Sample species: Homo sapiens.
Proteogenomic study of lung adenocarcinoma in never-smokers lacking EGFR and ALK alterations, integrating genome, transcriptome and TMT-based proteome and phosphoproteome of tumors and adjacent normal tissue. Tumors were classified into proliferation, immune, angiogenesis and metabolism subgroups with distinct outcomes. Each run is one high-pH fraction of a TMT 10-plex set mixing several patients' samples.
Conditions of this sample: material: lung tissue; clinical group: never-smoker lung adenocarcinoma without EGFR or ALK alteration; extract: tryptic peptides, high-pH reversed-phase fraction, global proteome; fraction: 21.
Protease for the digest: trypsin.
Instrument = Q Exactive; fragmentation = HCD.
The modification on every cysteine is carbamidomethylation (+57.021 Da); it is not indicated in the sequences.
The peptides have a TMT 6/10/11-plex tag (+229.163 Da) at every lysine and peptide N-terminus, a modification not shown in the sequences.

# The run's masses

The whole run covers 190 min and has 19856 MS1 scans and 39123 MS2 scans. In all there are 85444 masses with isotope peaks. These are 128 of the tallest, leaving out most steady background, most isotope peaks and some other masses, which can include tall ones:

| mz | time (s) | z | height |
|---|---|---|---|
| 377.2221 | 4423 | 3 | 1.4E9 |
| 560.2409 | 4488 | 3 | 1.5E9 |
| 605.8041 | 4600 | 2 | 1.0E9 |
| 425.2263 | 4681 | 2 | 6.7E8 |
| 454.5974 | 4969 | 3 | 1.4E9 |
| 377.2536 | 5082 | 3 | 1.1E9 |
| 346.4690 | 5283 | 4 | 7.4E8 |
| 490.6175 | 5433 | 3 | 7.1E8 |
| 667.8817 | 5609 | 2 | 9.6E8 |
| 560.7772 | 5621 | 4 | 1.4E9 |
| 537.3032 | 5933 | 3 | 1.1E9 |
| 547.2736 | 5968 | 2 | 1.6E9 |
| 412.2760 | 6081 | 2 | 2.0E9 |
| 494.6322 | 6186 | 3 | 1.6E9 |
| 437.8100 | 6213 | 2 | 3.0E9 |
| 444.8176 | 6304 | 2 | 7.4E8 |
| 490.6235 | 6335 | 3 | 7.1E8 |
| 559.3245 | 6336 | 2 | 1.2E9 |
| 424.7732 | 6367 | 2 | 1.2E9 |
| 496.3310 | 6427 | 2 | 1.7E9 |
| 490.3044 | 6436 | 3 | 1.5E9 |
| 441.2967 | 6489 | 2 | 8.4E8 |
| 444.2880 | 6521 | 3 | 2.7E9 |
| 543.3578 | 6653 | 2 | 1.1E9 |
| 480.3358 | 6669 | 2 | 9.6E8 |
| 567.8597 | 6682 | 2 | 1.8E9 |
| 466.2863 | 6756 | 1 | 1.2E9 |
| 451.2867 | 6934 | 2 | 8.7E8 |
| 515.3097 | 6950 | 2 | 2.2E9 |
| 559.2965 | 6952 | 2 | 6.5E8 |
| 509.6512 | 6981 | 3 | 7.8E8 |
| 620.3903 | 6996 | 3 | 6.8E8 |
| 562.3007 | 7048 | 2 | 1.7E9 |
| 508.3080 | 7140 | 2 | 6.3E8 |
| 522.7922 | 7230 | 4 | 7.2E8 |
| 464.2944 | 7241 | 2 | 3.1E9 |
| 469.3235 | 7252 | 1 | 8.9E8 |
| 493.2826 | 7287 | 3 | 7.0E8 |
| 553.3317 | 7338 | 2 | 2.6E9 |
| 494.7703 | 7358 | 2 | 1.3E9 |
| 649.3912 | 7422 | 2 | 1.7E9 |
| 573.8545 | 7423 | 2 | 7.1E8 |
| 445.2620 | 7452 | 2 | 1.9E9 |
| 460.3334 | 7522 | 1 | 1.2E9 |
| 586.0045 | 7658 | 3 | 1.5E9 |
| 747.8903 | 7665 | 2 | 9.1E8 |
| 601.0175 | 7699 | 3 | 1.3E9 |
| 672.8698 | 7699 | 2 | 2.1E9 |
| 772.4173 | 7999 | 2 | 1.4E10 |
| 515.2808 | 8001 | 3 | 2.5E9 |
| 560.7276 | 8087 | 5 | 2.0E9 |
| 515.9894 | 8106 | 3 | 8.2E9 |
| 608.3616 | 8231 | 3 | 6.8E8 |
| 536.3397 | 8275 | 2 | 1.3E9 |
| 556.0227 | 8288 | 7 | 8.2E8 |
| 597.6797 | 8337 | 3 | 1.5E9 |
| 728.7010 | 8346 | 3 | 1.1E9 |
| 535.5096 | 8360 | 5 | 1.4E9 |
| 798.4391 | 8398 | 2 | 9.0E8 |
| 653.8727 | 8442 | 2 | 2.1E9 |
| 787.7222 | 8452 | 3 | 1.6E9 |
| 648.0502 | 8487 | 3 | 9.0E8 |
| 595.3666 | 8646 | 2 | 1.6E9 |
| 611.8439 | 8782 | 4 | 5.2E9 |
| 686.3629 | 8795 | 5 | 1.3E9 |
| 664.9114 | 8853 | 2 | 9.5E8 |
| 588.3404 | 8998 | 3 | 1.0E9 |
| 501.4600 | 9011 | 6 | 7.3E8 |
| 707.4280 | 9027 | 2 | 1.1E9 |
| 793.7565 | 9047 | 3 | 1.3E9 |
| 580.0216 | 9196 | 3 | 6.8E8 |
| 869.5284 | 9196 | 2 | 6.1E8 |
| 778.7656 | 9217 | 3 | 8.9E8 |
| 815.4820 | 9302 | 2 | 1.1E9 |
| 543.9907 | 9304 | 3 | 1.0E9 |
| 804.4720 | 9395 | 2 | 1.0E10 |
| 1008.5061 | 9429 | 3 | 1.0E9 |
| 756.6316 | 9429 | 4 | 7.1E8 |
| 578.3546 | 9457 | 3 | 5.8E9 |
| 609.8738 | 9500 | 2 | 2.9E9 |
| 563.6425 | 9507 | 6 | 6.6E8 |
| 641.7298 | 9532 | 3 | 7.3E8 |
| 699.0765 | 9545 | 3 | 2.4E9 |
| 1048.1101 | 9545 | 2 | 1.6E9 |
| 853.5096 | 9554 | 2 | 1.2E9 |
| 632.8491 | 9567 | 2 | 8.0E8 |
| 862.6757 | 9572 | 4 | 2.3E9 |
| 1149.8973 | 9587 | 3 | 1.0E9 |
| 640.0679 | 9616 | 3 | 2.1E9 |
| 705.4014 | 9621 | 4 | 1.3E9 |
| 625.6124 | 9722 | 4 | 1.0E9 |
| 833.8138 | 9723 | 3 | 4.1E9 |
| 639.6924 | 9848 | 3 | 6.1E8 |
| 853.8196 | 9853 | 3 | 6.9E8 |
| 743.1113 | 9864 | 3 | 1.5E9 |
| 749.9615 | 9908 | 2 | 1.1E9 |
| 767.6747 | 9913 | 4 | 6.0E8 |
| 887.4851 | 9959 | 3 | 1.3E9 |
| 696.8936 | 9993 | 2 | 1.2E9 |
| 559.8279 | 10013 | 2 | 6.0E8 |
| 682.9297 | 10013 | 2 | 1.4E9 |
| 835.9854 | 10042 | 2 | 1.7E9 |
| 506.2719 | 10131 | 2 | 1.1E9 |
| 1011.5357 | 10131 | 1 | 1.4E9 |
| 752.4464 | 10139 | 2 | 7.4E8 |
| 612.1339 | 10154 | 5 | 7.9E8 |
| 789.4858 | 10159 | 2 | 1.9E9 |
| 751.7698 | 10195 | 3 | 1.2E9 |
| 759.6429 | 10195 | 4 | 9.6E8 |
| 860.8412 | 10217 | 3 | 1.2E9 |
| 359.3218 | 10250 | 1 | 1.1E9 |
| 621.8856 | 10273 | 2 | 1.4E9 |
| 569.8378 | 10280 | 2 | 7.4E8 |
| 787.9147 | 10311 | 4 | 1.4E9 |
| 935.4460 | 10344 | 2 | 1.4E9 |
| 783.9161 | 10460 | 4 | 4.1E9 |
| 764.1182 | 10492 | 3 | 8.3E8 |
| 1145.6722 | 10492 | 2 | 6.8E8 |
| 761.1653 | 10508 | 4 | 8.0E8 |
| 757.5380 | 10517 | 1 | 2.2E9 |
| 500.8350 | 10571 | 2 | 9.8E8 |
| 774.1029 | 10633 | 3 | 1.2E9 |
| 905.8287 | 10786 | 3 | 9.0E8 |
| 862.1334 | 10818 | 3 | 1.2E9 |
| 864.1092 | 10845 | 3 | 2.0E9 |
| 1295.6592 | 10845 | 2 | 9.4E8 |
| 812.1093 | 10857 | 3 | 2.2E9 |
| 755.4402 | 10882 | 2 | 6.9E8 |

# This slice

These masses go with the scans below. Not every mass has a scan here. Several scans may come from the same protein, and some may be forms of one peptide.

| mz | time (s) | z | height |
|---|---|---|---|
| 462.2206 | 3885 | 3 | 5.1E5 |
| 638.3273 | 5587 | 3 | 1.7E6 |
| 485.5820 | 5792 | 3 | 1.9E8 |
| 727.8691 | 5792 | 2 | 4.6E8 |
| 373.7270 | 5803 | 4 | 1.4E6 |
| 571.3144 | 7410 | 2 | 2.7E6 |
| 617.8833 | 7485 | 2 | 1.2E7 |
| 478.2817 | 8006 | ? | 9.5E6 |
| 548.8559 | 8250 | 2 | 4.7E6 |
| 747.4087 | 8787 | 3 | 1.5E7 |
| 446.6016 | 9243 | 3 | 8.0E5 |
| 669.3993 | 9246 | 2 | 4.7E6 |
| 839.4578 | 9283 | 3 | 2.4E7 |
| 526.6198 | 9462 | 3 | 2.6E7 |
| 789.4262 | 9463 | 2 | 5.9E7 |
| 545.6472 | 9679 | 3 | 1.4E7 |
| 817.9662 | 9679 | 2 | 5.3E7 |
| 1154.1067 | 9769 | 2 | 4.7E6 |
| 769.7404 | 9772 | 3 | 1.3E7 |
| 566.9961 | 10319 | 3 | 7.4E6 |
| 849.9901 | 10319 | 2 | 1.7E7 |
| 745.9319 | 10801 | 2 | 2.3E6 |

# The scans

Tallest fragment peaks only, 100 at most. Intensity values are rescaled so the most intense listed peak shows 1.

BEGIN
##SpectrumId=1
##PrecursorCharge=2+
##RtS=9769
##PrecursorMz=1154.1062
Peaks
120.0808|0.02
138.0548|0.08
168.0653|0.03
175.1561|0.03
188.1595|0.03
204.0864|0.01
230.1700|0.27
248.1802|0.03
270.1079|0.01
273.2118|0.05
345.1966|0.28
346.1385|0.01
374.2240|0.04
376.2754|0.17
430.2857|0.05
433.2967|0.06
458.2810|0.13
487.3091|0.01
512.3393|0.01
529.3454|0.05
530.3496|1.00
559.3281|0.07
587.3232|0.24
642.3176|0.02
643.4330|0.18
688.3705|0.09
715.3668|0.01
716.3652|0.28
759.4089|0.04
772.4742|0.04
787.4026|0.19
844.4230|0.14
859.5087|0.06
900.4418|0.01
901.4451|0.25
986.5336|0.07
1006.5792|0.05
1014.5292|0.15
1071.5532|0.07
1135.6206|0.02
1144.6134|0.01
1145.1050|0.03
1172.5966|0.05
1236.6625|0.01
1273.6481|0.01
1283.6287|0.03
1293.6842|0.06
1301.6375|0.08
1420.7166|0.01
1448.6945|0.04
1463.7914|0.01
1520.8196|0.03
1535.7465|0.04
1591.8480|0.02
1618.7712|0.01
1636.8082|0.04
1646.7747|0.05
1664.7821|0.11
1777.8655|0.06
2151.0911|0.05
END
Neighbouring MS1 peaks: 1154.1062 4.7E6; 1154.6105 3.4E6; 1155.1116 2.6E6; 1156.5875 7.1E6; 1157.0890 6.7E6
Likeliest peptide: DLEEAGGLGTEFSELPGK
Assignment confidence: 99%
Protein: Nestin (NES, P48681)
Annotated peaks: 120.0808 [Imm-F]; 230.1700 [whole tag]; 345.1966 [b1]; 376.2754 [y1]; 430.2857 [a2]; 433.2967 [y2]; 458.2810 [b2]; 512.3393 [y3-H2O]; 530.3496 [y3]; 559.3281 [a3]; 587.3232 [b3]; 643.4330 [y4]; 688.3705 [a4]; 716.3652 [b4]; 759.4089 [a5]; 772.4742 [y5]; 787.4026 [b5]; 844.4230 [b6]; 859.5087 [y6]; 901.4451 [b7]; 986.5336 [a8]; 1006.5792 [y7]; 1014.5292 [b8]; 1071.5532 [b9]; 1135.6206 [y8]; 1145.1050 [precursor-H2O^2]; 1172.5966 [b10]; 1236.6625 [y9]; 1273.6481 [a11]; 1283.6287 [b11-H2O]; 1293.6842 [y10]; 1301.6375 [b11]; 1463.7914 [y12]; 1520.8196 [y13]; 1535.7465 [b13]; 1591.8480 [y14]; 1646.7747 [b14-H2O]; 1664.7821 [b14]; 1777.8655 [b15]

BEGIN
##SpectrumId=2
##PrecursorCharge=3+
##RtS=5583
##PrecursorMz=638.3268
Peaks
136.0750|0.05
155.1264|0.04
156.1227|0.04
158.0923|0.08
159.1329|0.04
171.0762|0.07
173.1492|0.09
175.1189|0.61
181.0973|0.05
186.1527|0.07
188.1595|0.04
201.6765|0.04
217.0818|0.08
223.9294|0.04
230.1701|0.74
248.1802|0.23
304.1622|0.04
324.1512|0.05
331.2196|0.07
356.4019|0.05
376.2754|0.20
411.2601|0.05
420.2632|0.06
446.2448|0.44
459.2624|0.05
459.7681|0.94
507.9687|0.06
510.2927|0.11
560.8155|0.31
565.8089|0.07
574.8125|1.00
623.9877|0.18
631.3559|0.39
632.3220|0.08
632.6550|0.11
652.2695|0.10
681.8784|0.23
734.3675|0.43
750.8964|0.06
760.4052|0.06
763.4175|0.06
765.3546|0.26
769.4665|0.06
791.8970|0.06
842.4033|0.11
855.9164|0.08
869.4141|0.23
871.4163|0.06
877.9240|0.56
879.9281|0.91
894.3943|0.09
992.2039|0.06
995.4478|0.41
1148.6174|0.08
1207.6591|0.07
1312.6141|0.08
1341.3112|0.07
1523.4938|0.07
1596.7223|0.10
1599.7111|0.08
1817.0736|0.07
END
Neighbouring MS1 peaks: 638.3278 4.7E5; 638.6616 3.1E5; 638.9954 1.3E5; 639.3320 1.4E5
Likeliest peptide: TDKDTEITCSER
Assignment confidence: 99%
Protein: Epithelial cell adhesion molecule (EPCAM, P16422)
Annotated peaks: 158.0923 [y1-NH3]; 175.1189 [y1]; 217.0818 [internal-DT]; 230.1701 [whole tag]; 304.1622 [y2]; 331.2196 [b1]; 446.2448 [b2]; 459.7681 [b4^2]; 510.2927 [b5^2]; 565.8089 [b6-H2O^2]; 574.8125 [b6^2]; 631.3559 [b7^2]; 632.3220 [precursor-H2O^3]; 632.6550 [precursor-NH3^3]; 652.2695 [y5]; 681.8784 [b8^2]; 734.3675 [y10^2]; 765.3546 [y6]; 894.3943 [y7]; 995.4478 [y8]; 1148.6174 [b6]

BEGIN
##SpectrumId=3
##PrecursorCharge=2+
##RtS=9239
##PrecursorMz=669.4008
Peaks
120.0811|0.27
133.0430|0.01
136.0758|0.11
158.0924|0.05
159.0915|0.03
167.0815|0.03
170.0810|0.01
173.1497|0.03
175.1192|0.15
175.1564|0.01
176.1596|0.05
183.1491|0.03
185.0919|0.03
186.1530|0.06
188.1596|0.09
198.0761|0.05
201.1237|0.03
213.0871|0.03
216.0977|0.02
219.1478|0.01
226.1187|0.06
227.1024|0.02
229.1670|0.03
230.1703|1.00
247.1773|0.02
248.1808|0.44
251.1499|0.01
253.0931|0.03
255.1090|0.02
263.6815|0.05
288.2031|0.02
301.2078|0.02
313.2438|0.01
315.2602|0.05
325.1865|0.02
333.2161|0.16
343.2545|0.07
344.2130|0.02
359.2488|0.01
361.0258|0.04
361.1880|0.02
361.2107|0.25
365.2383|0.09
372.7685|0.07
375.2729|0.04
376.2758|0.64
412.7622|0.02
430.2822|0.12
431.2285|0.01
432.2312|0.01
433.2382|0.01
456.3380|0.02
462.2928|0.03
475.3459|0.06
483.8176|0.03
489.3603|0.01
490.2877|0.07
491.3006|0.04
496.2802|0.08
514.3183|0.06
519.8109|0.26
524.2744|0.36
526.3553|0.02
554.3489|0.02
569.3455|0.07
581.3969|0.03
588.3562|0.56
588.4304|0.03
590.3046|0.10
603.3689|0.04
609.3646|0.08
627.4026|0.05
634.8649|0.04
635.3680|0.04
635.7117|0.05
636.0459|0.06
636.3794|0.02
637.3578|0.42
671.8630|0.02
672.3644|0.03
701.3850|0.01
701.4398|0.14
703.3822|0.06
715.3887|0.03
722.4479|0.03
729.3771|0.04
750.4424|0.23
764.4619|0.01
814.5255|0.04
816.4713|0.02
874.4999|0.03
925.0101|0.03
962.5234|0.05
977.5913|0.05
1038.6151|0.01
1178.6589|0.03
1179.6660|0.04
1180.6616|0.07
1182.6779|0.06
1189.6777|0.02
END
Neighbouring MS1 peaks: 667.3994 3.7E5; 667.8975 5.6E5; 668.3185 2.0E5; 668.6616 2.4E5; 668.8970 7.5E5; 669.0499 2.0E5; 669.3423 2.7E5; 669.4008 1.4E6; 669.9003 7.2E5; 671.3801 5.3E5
Likeliest peptide: MYLLPDK
Assignment confidence: 99%
Protein: Extended synaptotagmin-2 (ESYT2, A0FGR8)
Annotated peaks: 136.0758 [Imm-Y]; 230.1703 [whole tag]; 333.2161 [a1]; 359.2488 [y1-NH3]; 361.2107 [b1]; 376.2758 [y1]; 491.3006 [y2]; 496.2802 [a2]; 524.2744 [b2]; 588.3562 [y3]; 609.3646 [a3]; 637.3578 [b3]; 701.4398 [y4]; 722.4479 [a4]; 750.4424 [b4]; 814.5255 [y5]; 962.5234 [b6]; 977.5913 [y6]

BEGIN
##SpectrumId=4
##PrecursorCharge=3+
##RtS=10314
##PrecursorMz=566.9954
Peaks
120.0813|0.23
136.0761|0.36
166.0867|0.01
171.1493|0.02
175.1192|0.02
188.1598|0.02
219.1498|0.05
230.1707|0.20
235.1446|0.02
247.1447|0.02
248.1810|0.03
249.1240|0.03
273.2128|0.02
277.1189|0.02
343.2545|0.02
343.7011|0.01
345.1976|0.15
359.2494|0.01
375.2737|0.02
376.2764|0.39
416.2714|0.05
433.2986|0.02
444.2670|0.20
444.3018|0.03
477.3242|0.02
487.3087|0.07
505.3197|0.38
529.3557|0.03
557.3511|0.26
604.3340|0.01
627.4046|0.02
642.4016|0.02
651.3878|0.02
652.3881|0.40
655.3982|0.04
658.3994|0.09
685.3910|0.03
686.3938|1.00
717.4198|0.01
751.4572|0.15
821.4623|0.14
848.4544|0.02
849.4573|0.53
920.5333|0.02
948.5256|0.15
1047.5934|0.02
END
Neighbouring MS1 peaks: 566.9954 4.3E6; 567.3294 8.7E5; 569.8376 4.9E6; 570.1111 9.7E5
Likeliest peptide: DVLEYVVFEK
Assignment confidence: 99%
Protein: Large ribosomal subunit protein mL45 (MRPL45, Q9BRJ2)
Annotated peaks: 120.0813 [Imm-F]; 136.0761 [Imm-Y]; 219.1498 [internal-VF-CO]; 230.1707 [whole tag]; 247.1447 [internal-VF]; 249.1240 [internal-FE-CO]; 277.1189 [internal-FE]; 345.1976 [b1]; 359.2494 [y1-NH3]; 376.2764 [y1]; 416.2714 [a2]; 444.2670 [b2]; 487.3087 [y2-H2O]; 505.3197 [y2]; 529.3557 [a3]; 557.3511 [b3]; 652.3881 [y3]; 658.3994 [a4]; 686.3938 [b4]; 751.4572 [y4]; 821.4623 [a5]; 849.4573 [b5]; 920.5333 [a6]; 948.5256 [b6]; 1047.5934 [b7]

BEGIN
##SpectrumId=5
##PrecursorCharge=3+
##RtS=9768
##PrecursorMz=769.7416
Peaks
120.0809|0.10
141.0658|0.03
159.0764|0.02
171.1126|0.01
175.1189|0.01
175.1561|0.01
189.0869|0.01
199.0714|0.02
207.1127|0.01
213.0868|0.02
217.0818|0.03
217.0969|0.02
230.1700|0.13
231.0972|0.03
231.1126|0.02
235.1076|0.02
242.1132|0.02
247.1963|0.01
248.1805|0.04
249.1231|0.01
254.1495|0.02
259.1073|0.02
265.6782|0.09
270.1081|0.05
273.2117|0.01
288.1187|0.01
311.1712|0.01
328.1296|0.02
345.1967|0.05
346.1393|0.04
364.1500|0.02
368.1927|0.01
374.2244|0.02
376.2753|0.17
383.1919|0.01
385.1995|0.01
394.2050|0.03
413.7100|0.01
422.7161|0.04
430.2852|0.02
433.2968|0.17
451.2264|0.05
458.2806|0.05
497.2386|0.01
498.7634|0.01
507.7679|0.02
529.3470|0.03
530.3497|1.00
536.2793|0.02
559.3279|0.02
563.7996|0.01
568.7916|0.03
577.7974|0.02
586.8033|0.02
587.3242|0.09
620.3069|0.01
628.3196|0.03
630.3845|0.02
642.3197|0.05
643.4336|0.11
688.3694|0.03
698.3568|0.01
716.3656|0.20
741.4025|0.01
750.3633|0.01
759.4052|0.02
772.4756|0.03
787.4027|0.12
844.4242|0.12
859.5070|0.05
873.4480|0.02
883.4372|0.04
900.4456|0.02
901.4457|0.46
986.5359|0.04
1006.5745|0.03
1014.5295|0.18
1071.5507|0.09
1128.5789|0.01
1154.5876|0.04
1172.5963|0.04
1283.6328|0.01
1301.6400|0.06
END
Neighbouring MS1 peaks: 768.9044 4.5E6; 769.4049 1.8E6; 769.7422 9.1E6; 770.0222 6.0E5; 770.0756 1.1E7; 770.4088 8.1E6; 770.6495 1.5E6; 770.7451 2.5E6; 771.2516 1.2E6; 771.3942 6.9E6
Same neutral mass as scan 1, in a different charge state and at about the same time. Recurring here: that scan's b11, y1, y2, y3, y4, y5, y6 and y7.
Likeliest peptide: DLEEAGGLGTEFSELPGK
Assignment confidence: 99%
Protein: Nestin (NES, P48681)
Annotated peaks: 120.0809 [Imm-F]; 141.0658 [internal-GT-H2O]; 159.0764 [internal-GT]; 171.1126 [internal-GL]; 189.0869 [internal-SE-CO]; 199.0714 [internal-SE-H2O]; 207.1127 [internal-FS-CO]; 213.0868 [internal-TE-H2O]; 217.0818 [internal-SE]; 217.0969 [internal-FS-H2O]; 230.1700 [whole tag]; 231.0972 [internal-TE]; 235.1076 [internal-FS]; 265.6782 [y3^2]; 270.1081 [internal-GTE-H2O]; 288.1187 [internal-GTE]; 345.1967 [b1]; 346.1393 [internal-EFS-H2O]; 364.1500 [internal-EFS]; 376.2753 [y1]; 430.2852 [a2]; 433.2968 [y2]; 458.2806 [b2]; 530.3497 [y3]; 559.3279 [a3]; 587.3242 [b3]; 643.4336 [y4]; 688.3694 [a4]; 698.3568 [b4-H2O]; 716.3656 [b4]; 759.4052 [a5]; 772.4756 [y5]; 787.4027 [b5]; 844.4242 [b6]; 859.5070 [y6]; 873.4480 [a7]; 883.4372 [b7-H2O]; 901.4457 [b7]; 986.5359 [a8]; 1006.5745 [y7]; 1014.5295 [b8]; 1071.5507 [b9]; 1154.5876 [b10-H2O]; 1172.5963 [b10]; 1283.6328 [b11-H2O]; 1301.6400 [b11]

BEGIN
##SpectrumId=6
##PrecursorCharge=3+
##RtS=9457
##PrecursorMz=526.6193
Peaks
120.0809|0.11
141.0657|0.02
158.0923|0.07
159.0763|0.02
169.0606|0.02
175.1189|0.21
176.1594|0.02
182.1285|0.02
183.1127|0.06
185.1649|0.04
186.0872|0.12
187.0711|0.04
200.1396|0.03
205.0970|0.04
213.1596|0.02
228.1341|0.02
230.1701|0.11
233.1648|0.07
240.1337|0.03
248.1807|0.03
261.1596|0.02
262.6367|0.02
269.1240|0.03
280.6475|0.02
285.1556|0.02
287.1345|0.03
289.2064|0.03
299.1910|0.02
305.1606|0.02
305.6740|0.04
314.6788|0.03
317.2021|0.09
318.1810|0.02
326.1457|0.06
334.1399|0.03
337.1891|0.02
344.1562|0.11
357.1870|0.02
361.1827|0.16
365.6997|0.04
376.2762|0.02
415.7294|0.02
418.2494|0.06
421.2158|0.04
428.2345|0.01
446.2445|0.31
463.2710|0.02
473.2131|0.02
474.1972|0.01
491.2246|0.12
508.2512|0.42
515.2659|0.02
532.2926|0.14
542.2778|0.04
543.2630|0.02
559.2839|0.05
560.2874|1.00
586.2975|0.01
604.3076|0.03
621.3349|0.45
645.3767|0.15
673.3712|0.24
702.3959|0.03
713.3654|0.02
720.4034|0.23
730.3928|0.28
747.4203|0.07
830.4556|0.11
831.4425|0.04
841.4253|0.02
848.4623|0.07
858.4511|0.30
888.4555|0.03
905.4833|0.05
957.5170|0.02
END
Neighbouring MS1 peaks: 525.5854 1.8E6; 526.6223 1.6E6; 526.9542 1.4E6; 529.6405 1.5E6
Likeliest peptide: SENLGQVLFGER
Assignment confidence: 99%
Protein: Transmembrane 9 superfamily member 2 (TM9SF2, Q99805)
Annotated peaks: 120.0809 [Imm-F]; 158.0923 [y1-NH3]; 159.0763 [internal-GE-CO]; 169.0606 [internal-GE-H2O]; 175.1189 [y1]; 185.1649 [internal-VL-CO]; 186.0872 [internal-GQ]; 187.0711 [internal-GE]; 200.1396 [internal-NL-CO]; 205.0970 [internal-FG]; 213.1596 [internal-VL]; 228.1341 [internal-NL]; 230.1701 [whole tag]; 233.1648 [internal-LF-CO]; 261.1596 [internal-LF]; 285.1556 [internal-NLG]; 287.1345 [y2-NH3]; 289.2064 [a1]; 317.2021 [b1]; 318.1810 [internal-LFG]; 334.1399 [internal-FGE]; 344.1562 [y3-NH3]; 361.1827 [y3]; 415.7294 [y7-H2O^2]; 418.2494 [a2]; 428.2345 [b2-H2O]; 446.2445 [b2]; 491.2246 [y4-NH3]; 508.2512 [y4]; 532.2926 [a3]; 542.2778 [b3-H2O]; 543.2630 [b3-NH3]; 560.2874 [b3]; 604.3076 [y5-NH3]; 621.3349 [y5]; 645.3767 [a4]; 673.3712 [b4]; 702.3959 [y6-H2O]; 713.3654 [b5-NH3]; 720.4034 [y6]; 730.3928 [b5]; 830.4556 [y7-H2O]; 831.4425 [y7-NH3]; 841.4253 [b6-NH3]; 848.4623 [y7]; 858.4511 [b6]; 888.4555 [y8-NH3]; 905.4833 [y8]; 957.5170 [b7]

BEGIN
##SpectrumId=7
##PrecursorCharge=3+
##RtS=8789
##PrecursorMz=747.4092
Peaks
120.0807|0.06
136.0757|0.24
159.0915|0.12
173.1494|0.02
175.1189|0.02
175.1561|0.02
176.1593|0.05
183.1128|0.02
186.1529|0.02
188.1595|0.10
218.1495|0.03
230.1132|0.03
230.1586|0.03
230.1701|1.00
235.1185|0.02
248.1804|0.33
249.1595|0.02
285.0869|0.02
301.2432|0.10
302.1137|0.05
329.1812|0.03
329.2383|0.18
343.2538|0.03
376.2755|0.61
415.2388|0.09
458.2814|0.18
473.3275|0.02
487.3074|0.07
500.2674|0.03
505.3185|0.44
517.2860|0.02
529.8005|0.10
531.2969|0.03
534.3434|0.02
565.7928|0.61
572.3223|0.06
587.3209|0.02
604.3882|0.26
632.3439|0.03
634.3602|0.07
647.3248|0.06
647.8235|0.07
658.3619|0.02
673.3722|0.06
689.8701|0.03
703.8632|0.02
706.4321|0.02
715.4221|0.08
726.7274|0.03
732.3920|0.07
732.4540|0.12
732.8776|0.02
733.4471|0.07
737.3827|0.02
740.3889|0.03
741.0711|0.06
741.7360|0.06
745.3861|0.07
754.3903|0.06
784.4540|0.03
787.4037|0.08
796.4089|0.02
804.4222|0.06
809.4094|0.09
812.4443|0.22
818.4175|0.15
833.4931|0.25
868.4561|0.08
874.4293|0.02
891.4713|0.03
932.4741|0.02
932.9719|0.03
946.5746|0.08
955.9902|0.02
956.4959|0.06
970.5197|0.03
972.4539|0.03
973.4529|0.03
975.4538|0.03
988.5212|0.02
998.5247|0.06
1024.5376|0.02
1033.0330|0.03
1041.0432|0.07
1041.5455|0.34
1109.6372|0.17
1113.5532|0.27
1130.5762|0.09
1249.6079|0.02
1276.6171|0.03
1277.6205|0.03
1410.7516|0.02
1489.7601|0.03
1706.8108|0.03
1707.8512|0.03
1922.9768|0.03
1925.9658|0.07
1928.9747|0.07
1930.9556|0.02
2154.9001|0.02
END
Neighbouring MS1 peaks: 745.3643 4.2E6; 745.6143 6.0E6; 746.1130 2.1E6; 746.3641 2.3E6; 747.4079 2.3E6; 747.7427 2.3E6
Likeliest peptide: VENTRWDYLTQVEK via the M+1 peak
Assignment confidence: 99%
Protein: Calcyclin-binding protein (CACYBP, Q9HB71)
Annotated peaks: 136.0757 [Imm-Y]; 159.0915 [Imm-W]; 230.1132 [internal-TQ]; 230.1701 [whole tag]; 301.2432 [a1]; 302.1137 [internal-WD]; 329.1812 [internal-TQV]; 329.2383 [b1]; 376.2755 [y1]; 415.2388 [b5^2]; 458.2814 [b2]; 487.3074 [y2-H2O]; 505.3185 [y2]; 565.7928 [b7^2]; 572.3223 [b3]; 604.3882 [y3]; 647.3248 [b8^2]; 647.8235 [b8^2 iso1]; 673.3722 [b4]; 703.8632 [b9^2]; 715.4221 [y4-NH3]; 741.0711 [precursor-H2O^3]; 745.3861 [b10-H2O^2]; 754.3903 [b10^2]; 809.4094 [b11-H2O^2]; 812.4443 [b5-NH3]; 818.4175 [b11^2]; 833.4931 [y5]; 891.4713 [y12^2]; 932.4741 [b13^2]; 932.9719 [b13^2 iso1]; 946.5746 [y6]; 955.9902 [y13^2]; 956.4959 [y13^2 iso1]; 998.5247 [b6-NH3]; 1109.6372 [y7]; 1113.5532 [b7-NH3]; 1130.5762 [b7]; 1276.6171 [b8-NH3]; 1277.6205 [b8-NH3 iso1]; 1410.7516 [y9]; 1489.7601 [b10-H2O]

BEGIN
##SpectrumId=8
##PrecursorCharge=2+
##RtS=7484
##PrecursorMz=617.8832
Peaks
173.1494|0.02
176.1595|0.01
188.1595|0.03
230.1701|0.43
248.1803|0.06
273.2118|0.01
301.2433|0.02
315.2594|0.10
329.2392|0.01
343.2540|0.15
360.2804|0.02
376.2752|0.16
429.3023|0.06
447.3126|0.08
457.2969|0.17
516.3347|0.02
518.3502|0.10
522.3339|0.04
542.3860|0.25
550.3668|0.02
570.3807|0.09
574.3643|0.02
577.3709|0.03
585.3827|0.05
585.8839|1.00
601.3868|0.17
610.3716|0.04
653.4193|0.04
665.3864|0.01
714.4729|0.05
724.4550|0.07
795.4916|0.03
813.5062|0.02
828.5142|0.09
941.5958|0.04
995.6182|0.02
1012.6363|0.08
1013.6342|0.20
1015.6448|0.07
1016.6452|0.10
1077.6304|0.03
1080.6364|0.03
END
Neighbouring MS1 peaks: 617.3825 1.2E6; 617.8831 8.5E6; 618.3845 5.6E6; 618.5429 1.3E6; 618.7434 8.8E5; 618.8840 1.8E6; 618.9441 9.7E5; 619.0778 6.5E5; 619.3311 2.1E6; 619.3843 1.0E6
Likeliest peptide: LNIM(ox)AAK
Assignment confidence: 99%
Protein: Catenin alpha-1 (CTNNA1, P35221)
Annotated peaks: 230.1701 [whole tag]; 315.2594 [a1]; 343.2540 [b1]; 376.2752 [y1]; 429.3023 [a2]; 447.3126 [y2]; 457.2969 [b2]; 518.3502 [y3]; 542.3860 [a3]; 570.3807 [b3]; 585.8839 [precursor-CH4SO^2]; 601.3868 [y4-CH4SO]; 653.4193 [b4-CH4SO]; 665.3864 [y4]; 714.4729 [y5-CH4SO]; 724.4550 [b5-CH4SO]; 795.4916 [b6-CH4SO]; 828.5142 [y6-CH4SO]

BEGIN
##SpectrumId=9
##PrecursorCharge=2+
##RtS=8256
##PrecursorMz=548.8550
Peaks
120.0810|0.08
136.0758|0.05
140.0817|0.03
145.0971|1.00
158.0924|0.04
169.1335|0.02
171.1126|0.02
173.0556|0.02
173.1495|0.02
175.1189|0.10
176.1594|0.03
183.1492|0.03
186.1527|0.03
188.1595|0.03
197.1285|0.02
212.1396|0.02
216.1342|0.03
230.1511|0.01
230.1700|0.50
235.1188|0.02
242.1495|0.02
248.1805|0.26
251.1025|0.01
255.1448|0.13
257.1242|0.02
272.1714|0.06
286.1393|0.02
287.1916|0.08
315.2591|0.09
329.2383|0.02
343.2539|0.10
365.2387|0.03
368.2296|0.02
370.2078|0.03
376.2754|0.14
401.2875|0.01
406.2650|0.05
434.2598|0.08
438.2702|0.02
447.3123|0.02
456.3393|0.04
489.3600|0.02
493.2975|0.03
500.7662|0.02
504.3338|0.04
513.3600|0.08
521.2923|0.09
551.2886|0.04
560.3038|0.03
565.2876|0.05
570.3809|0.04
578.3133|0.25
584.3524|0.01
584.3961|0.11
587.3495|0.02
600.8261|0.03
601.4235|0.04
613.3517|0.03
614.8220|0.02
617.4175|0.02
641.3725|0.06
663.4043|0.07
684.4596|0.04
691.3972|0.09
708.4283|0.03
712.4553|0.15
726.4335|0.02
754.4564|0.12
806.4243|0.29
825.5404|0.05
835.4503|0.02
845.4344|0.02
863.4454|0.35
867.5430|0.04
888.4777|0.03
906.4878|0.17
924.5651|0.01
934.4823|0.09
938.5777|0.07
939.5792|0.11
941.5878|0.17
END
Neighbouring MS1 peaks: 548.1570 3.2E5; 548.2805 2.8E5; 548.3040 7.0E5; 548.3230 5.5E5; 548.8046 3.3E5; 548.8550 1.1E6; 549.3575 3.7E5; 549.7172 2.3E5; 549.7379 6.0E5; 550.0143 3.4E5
Likeliest peptide: ILGAQLPR
Assignment confidence: 99%
Protein: Pyridine nucleotide-disulfide oxidoreductase domain-containing protein 2 (PYROXD2, Q8N2H3)
Annotated peaks: 158.0924 [y1-NH3]; 175.1189 [y1]; 230.1700 [whole tag]; 255.1448 [y2-NH3]; 272.1714 [y2]; 315.2591 [a1]; 343.2539 [b1]; 368.2296 [y3-NH3]; 456.3393 [b2]; 513.3600 [b3]; 584.3524 [y5]; 584.3961 [b4]; 641.3725 [y6]; 684.4596 [a5]; 712.4553 [b5]; 754.4564 [y7]; 825.5404 [b6]

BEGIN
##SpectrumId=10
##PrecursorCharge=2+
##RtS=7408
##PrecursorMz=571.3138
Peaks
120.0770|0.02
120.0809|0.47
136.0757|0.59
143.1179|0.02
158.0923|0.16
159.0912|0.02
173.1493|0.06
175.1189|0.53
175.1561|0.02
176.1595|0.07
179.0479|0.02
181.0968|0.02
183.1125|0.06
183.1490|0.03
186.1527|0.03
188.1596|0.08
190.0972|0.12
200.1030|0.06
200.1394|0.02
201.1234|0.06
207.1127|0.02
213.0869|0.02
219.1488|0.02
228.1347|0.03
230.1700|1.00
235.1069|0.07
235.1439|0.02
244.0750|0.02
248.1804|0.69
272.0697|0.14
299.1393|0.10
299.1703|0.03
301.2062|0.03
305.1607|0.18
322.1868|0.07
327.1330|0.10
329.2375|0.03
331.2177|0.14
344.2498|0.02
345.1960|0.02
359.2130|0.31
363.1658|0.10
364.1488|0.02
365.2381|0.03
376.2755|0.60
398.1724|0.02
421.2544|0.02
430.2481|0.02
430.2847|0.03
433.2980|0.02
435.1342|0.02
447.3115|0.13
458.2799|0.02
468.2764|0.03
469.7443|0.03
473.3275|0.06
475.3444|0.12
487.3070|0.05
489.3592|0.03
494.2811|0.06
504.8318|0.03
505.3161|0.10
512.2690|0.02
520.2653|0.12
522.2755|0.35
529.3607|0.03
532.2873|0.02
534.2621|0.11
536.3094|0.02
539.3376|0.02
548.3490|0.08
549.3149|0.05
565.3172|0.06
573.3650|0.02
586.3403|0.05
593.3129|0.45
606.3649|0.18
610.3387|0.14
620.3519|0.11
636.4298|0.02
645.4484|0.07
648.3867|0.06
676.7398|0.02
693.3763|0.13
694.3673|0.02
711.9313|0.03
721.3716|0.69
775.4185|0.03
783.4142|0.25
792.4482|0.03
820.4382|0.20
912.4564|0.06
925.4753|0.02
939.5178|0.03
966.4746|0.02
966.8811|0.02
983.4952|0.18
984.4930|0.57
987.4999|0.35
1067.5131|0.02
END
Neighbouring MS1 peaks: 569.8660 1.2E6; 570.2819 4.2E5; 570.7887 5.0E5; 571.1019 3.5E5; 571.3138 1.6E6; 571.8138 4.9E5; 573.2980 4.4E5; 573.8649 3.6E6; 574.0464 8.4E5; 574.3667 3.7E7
Likeliest peptide: EYAQVFR
Assignment confidence: 99%
Protein: Catenin alpha-1 (CTNNA1, P35221) (or a close relative)
Annotated peaks: 120.0809 [Imm-F]; 136.0757 [Imm-Y]; 158.0923 [y1-NH3]; 175.1189 [y1]; 200.1030 [internal-AQ]; 200.1394 [internal-QV-CO]; 207.1127 [internal-YA-CO]; 228.1347 [internal-QV]; 230.1700 [whole tag]; 235.1069 [internal-YA]; 299.1703 [internal-AQV]; 305.1607 [y2-NH3]; 322.1868 [y2]; 331.2177 [a1]; 359.2130 [b1]; 363.1658 [internal-YAQ]; 421.2544 [y3]; 494.2811 [a2]; 522.2755 [b2]; 532.2873 [y4-NH3]; 549.3149 [y4]; 565.3172 [a3]; 593.3129 [b3]; 620.3519 [y5]; 693.3763 [a4]; 721.3716 [b4]; 783.4142 [y6]; 792.4482 [a5]; 820.4382 [b5]

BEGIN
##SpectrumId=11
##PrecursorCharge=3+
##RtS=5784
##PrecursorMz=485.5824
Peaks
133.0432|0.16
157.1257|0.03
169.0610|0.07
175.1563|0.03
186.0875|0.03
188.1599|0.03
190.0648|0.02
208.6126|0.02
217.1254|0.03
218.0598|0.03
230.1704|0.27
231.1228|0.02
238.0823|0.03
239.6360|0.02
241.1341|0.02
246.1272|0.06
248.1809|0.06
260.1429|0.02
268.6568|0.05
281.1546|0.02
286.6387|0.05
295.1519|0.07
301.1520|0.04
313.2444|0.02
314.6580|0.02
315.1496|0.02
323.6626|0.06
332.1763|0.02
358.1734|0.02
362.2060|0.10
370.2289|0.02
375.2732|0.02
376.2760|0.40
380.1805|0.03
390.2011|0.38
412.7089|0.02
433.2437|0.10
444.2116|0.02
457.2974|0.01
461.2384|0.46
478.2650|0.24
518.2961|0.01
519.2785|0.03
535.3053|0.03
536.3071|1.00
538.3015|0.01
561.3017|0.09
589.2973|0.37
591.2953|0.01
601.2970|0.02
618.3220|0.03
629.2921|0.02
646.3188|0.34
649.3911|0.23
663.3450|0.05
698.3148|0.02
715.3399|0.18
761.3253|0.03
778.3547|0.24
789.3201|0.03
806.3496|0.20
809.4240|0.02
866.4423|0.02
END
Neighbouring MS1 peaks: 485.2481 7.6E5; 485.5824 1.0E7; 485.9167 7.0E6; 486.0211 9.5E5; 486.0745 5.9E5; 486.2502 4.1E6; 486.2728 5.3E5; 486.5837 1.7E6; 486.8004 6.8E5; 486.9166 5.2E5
Likeliest peptide: CAQGCICK
Assignment confidence: 99%
Protein: Metallothionein-2 (MT2A, P02795) (or a close relative)
Annotated peaks: 133.0432 [Imm-C(cam)]; 186.0875 [internal-QG]; 190.0648 [internal-GC-CO]; 218.0598 [internal-GC]; 230.1704 [whole tag]; 260.1429 [y2-NH3^2]; 268.6568 [y2^2]; 362.2060 [a1]; 376.2760 [y1]; 390.2011 [b1]; 433.2437 [a2]; 461.2384 [b2]; 518.2961 [y2-H2O]; 519.2785 [y2-NH3]; 536.3071 [y2]; 561.3017 [a3]; 589.2973 [b3]; 618.3220 [a4]; 629.2921 [b4-NH3]; 646.3188 [b4]; 649.3911 [y3]; 778.3547 [a5]; 789.3201 [b5-NH3]; 806.3496 [b5]; 809.4240 [y4]; 866.4423 [y5]

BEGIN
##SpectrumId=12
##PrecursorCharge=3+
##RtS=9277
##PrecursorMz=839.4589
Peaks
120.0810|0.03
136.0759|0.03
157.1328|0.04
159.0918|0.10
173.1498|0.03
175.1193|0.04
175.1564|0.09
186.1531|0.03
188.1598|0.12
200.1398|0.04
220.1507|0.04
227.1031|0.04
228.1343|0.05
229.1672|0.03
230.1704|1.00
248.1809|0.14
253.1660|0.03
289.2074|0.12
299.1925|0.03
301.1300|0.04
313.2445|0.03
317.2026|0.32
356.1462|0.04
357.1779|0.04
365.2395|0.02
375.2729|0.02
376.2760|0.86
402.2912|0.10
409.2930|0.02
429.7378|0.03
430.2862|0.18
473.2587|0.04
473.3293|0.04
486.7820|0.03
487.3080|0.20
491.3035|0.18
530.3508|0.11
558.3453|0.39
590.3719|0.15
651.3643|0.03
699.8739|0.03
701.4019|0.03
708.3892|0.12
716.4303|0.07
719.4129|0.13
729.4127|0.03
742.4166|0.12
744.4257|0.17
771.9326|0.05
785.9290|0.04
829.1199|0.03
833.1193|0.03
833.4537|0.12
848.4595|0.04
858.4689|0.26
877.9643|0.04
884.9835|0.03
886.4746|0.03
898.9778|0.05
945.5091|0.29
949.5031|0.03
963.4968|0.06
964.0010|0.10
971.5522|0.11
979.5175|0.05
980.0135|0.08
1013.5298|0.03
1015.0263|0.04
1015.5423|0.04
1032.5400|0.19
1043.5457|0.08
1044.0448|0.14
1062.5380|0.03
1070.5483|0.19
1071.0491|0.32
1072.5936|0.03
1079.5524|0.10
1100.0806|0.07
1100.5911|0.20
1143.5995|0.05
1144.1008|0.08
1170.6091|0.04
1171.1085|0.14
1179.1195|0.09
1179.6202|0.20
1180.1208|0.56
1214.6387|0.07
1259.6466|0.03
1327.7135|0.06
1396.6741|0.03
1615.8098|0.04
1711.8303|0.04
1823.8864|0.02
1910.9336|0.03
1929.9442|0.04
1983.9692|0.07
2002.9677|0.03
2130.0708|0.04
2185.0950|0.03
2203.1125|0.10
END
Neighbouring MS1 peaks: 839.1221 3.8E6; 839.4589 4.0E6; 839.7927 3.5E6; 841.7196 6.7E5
Likeliest peptide: SLGAWNLENLRSPEEVDK via the M+1 peak
Assignment confidence: 99%
Protein: Nestin (NES, P48681)
Annotated peaks: 159.0918 [Imm-W]; 200.1398 [internal-NL-CO]; 227.1031 [internal-PE]; 228.1343 [internal-NL]; 230.1704 [whole tag]; 289.2074 [a1]; 301.1300 [internal-WN]; 317.2026 [b1]; 356.1462 [internal-PEE]; 357.1779 [internal-NLE]; 376.2760 [y1]; 402.2912 [a2]; 430.2862 [b2]; 473.2587 [y6^2]; 487.3080 [b3]; 491.3035 [y2]; 530.3508 [a4]; 558.3453 [b4]; 590.3719 [y3]; 651.3643 [y9^2]; 699.8739 [y10-NH3^2]; 701.4019 [y4-H2O]; 708.3892 [y10^2]; 716.4303 [a5]; 719.4129 [y4]; 742.4166 [b11^2]; 744.4257 [b5]; 785.9290 [b12^2]; 833.1193 [precursor-H2O^3]; 833.4537 [precursor-NH3^3]; 848.4595 [y5]; 858.4689 [b6]; 877.9643 [y13-NH3^2]; 886.4746 [y13^2]; 898.9778 [b14^2]; 945.5091 [y6]; 963.4968 [b15^2]; 964.0010 [b15^2 iso1]; 971.5522 [b7]; 979.5175 [y14^2]; 980.0135 [y14^2 iso1]; 1015.0263 [y15^2]; 1032.5400 [y7]; 1043.5457 [y16^2]; 1044.0448 [y16^2 iso1]; 1070.5483 [b17^2]; 1071.0491 [b17^2 iso1]; 1072.5936 [a8]; 1100.0806 [y17^2]; 1100.5911 [b8]; 1214.6387 [b9]; 1327.7135 [b10]

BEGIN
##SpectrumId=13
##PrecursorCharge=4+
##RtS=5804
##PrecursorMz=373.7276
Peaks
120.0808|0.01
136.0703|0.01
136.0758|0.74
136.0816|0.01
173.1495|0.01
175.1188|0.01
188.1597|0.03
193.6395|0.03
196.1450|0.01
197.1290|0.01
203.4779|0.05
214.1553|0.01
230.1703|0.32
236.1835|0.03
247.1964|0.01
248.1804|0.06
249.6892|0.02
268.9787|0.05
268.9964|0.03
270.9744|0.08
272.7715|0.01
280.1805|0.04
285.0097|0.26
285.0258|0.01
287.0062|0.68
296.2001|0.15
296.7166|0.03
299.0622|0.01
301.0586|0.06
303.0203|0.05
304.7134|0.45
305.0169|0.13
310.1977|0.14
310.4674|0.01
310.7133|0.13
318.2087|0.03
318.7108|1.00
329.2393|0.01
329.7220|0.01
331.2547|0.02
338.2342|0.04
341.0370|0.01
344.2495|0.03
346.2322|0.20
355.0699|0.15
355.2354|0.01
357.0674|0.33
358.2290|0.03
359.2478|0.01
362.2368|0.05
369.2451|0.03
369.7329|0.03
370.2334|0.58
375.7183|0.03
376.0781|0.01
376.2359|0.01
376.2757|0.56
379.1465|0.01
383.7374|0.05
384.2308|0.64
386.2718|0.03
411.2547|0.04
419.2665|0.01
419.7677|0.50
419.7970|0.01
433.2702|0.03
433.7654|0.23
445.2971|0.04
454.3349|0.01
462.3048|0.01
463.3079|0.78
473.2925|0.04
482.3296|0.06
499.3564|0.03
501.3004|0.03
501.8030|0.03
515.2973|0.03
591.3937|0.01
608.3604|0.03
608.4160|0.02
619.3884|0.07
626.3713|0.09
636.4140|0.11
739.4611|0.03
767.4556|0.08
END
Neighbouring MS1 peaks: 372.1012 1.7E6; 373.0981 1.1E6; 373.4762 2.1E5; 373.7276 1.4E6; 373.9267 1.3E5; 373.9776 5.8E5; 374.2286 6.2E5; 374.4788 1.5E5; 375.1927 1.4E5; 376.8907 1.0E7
Likeliest peptide: RIHMVYSK
Assignment confidence: 99%
Protein: U1 small nuclear ribonucleoprotein 70 kDa (SNRNP70, P08621)
Annotated peaks: 136.0758 [Imm-Y]; 193.6395 [b1^2]; 230.1703 [whole tag]; 310.1977 [b3-NH3^2]; 318.7108 [b3^2]; 359.2478 [y1-NH3]; 375.7183 [b4-NH3^2]; 376.2757 [y1]; 384.2308 [b4^2]; 386.2718 [b1]; 433.7654 [b5^2]; 445.2971 [y2-H2O]; 463.3079 [y2]; 482.3296 [b2-NH3]; 499.3564 [b2]; 515.2973 [b6^2]; 608.3604 [y3-H2O]; 608.4160 [a3]; 619.3884 [b3-NH3]; 626.3713 [y3]; 636.4140 [b3]; 739.4611 [a4]; 767.4556 [b4]

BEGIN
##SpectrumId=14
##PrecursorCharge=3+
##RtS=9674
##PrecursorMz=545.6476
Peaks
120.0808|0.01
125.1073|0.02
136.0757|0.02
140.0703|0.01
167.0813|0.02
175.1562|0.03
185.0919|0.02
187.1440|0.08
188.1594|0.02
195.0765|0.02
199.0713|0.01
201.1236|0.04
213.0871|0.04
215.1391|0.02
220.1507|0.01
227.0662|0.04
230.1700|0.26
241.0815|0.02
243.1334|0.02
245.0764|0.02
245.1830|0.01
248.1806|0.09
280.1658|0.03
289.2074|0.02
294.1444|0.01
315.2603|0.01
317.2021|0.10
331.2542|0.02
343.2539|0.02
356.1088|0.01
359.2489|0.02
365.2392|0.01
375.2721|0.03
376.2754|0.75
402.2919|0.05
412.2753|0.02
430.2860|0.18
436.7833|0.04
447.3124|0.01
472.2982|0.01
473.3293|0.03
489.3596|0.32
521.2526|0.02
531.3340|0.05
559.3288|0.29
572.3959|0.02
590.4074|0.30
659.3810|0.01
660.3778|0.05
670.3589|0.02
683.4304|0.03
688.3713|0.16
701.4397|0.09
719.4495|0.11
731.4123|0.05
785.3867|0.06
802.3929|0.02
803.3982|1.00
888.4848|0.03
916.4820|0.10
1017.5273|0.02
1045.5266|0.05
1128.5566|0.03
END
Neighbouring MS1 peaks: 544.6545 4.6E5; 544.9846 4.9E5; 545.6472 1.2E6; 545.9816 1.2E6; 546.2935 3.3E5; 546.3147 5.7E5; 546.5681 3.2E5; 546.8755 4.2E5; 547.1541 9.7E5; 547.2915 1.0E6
Likeliest peptide: SLEEDLETLK
Assignment confidence: 99%
Protein: Nestin (NES, P48681)
Annotated peaks: 187.1440 [internal-TL-CO]; 215.1391 [internal-TL]; 227.0662 [internal-ED-H2O]; 230.1700 [whole tag]; 243.1334 [internal-LE]; 245.0764 [internal-ED]; 245.1830 [y2^2]; 289.2074 [a1]; 317.2021 [b1]; 359.2489 [y1-NH3]; 376.2754 [y1]; 402.2919 [a2]; 412.2753 [b2-H2O]; 430.2860 [b2]; 489.3596 [y2]; 531.3340 [a3]; 559.3288 [b3]; 572.3959 [y3-H2O]; 590.4074 [y3]; 660.3778 [a4]; 670.3589 [b4-H2O]; 688.3713 [b4]; 701.4397 [y4-H2O]; 719.4495 [y4]; 785.3867 [b5-H2O]; 803.3982 [b5]; 888.4848 [a6]; 916.4820 [b6]; 1017.5273 [a7]; 1045.5266 [b7]; 1128.5566 [b8-H2O]

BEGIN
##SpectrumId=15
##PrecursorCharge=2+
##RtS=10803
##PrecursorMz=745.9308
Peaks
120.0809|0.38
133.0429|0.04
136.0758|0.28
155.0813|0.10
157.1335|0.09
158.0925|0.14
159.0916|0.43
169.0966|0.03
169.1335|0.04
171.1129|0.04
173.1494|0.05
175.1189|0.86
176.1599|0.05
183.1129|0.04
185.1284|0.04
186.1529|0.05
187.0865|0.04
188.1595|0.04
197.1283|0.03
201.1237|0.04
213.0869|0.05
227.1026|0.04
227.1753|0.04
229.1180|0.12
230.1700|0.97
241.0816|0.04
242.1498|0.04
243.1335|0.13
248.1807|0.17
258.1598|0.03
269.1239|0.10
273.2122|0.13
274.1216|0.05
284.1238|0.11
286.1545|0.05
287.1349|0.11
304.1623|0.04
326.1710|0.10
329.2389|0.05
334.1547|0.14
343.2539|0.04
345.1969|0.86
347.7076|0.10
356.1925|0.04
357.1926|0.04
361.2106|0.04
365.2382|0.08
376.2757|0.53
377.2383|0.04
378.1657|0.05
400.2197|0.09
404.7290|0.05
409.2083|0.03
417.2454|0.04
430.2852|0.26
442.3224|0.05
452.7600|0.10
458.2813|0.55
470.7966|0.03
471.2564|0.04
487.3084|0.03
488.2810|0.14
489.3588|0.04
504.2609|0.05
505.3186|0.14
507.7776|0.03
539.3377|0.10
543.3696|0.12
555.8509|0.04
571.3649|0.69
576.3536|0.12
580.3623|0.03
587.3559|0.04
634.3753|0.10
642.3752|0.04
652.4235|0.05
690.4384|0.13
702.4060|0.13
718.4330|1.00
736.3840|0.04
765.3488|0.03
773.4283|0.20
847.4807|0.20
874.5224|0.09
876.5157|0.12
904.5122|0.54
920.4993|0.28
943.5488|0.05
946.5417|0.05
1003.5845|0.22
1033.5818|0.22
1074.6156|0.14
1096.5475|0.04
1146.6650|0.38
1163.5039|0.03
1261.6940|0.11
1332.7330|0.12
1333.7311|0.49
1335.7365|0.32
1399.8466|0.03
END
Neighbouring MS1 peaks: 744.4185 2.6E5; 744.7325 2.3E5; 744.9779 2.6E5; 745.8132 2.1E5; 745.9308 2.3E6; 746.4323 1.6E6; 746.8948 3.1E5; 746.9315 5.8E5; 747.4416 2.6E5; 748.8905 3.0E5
Likeliest peptide: DLLFWVALER
Assignment confidence: 99%
Protein: C-type lectin domain family 14 member A (CLEC14A, Q86T13)
Annotated peaks: 120.0809 [Imm-F]; 157.1335 [internal-AL-CO]; 158.0925 [y1-NH3]; 159.0916 [Imm-W]; 171.1129 [internal-VA]; 175.1189 [y1]; 185.1284 [internal-AL]; 227.1753 [internal-LL]; 230.1700 [whole tag]; 243.1335 [internal-LE]; 286.1545 [y2-H2O]; 287.1349 [y2-NH3]; 304.1623 [y2]; 334.1547 [internal-FW]; 345.1969 [b1]; 357.1926 [internal-WVA]; 400.2197 [y3-NH3]; 417.2454 [y3]; 430.2852 [a2]; 458.2813 [b2]; 471.2564 [y4-NH3]; 488.2810 [y4]; 504.2609 [internal-FWVA]; 543.3696 [a3]; 571.3649 [b3]; 587.3559 [y5]; 690.4384 [a4]; 718.4330 [b4]; 773.4283 [y6]; 876.5157 [a5]; 904.5122 [b5]; 920.4993 [y7]; 1003.5845 [b6]; 1033.5818 [y8]; 1074.6156 [b7]; 1146.6650 [y9]

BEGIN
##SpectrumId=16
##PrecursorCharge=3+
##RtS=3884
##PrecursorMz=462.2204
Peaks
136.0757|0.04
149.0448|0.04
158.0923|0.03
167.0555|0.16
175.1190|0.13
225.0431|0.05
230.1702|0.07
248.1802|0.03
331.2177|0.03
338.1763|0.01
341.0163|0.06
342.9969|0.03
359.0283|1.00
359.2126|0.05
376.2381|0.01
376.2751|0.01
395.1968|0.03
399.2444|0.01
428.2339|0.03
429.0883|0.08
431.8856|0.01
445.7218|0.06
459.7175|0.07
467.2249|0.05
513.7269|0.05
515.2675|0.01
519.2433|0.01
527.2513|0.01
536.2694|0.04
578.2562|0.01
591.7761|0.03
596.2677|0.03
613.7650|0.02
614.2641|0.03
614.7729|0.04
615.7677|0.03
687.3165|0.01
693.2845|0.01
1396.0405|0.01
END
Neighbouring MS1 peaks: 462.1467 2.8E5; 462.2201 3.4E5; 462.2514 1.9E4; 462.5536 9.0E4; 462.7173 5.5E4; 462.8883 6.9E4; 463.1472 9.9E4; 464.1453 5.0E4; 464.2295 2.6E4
Likeliest peptide: ECRNEYER
Assignment confidence: 99%
Protein: Golgin subfamily A member 1 (GOLGA1, Q92805)
Annotated peaks: 136.0757 [Imm-Y]; 158.0923 [y1-NH3]; 175.1190 [y1]; 230.1702 [whole tag]; 331.2177 [a1]; 338.1763 [b3^2]; 359.2126 [b1]; 395.1968 [b4^2]; 459.7175 [b5^2]; 467.2249 [y3]; 513.7269 [y7^2]; 519.2433 [b2]; 578.2562 [y4-H2O]; 596.2677 [y4]; 693.2845 [y5-NH3]

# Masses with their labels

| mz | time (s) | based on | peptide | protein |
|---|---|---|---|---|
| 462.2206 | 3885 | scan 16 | ECRNEYER | GOLGA1 |
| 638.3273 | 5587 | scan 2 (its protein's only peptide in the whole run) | TDKDTEITCSER | EPCAM (rests on one peptide) |
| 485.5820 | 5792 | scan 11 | CAQGCICK | MT2A (or a close relative) |
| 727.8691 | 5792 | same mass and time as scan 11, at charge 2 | CAQGCICK | MT2A (or a close relative) |
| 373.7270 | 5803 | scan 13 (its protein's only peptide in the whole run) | RIHMVYSK | SNRNP70 (rests on one peptide) |
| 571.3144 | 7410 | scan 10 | EYAQVFR | CTNNA1 (or a close relative) |
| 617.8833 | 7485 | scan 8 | LNIM(ox)AAK | CTNNA1 |
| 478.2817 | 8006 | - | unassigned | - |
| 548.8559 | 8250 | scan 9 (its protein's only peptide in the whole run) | ILGAQLPR | PYROXD2 (rests on one peptide) |
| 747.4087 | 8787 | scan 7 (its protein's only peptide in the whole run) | VENTRWDYLTQVEK via the M+1 peak | CACYBP (rests on one peptide) |
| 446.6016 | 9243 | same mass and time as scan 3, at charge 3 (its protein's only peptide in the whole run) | MYLLPDK | ESYT2 (rests on one peptide) |
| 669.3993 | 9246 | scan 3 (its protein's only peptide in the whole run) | MYLLPDK | ESYT2 (rests on one peptide) |
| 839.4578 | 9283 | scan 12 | SLGAWNLENLRSPEEVDK via the M+1 peak | NES |
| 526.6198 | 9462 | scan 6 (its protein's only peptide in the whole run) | SENLGQVLFGER | TM9SF2 (rests on one peptide) |
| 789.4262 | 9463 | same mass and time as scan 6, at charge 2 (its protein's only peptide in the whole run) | SENLGQVLFGER | TM9SF2 (rests on one peptide) |
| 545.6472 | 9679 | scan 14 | SLEEDLETLK | NES |
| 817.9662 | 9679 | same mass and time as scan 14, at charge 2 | SLEEDLETLK | NES |
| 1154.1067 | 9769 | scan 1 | DLEEAGGLGTEFSELPGK | NES |
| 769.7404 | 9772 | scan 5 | DLEEAGGLGTEFSELPGK | NES |
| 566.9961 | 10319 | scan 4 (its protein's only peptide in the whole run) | DVLEYVVFEK | MRPL45 (rests on one peptide) |
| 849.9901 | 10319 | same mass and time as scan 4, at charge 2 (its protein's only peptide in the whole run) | DVLEYVVFEK | MRPL45 (rests on one peptide) |
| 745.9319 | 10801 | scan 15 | DLLFWVALER | CLEC14A |

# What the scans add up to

- Scans 1, 5, 12 and 14: 3 peptides of Nestin (NES, P48681). These scans cover residues 578-587, 894-911 and 1143-1160 of its 1621 residues.
- Scans 8 and 10: 2 peptides of Catenin alpha-1 (CTNNA1, P35221). These scans cover residues 187-193 and 418-424 of its 906 residues. 1 of the peptides could also come from a close relative.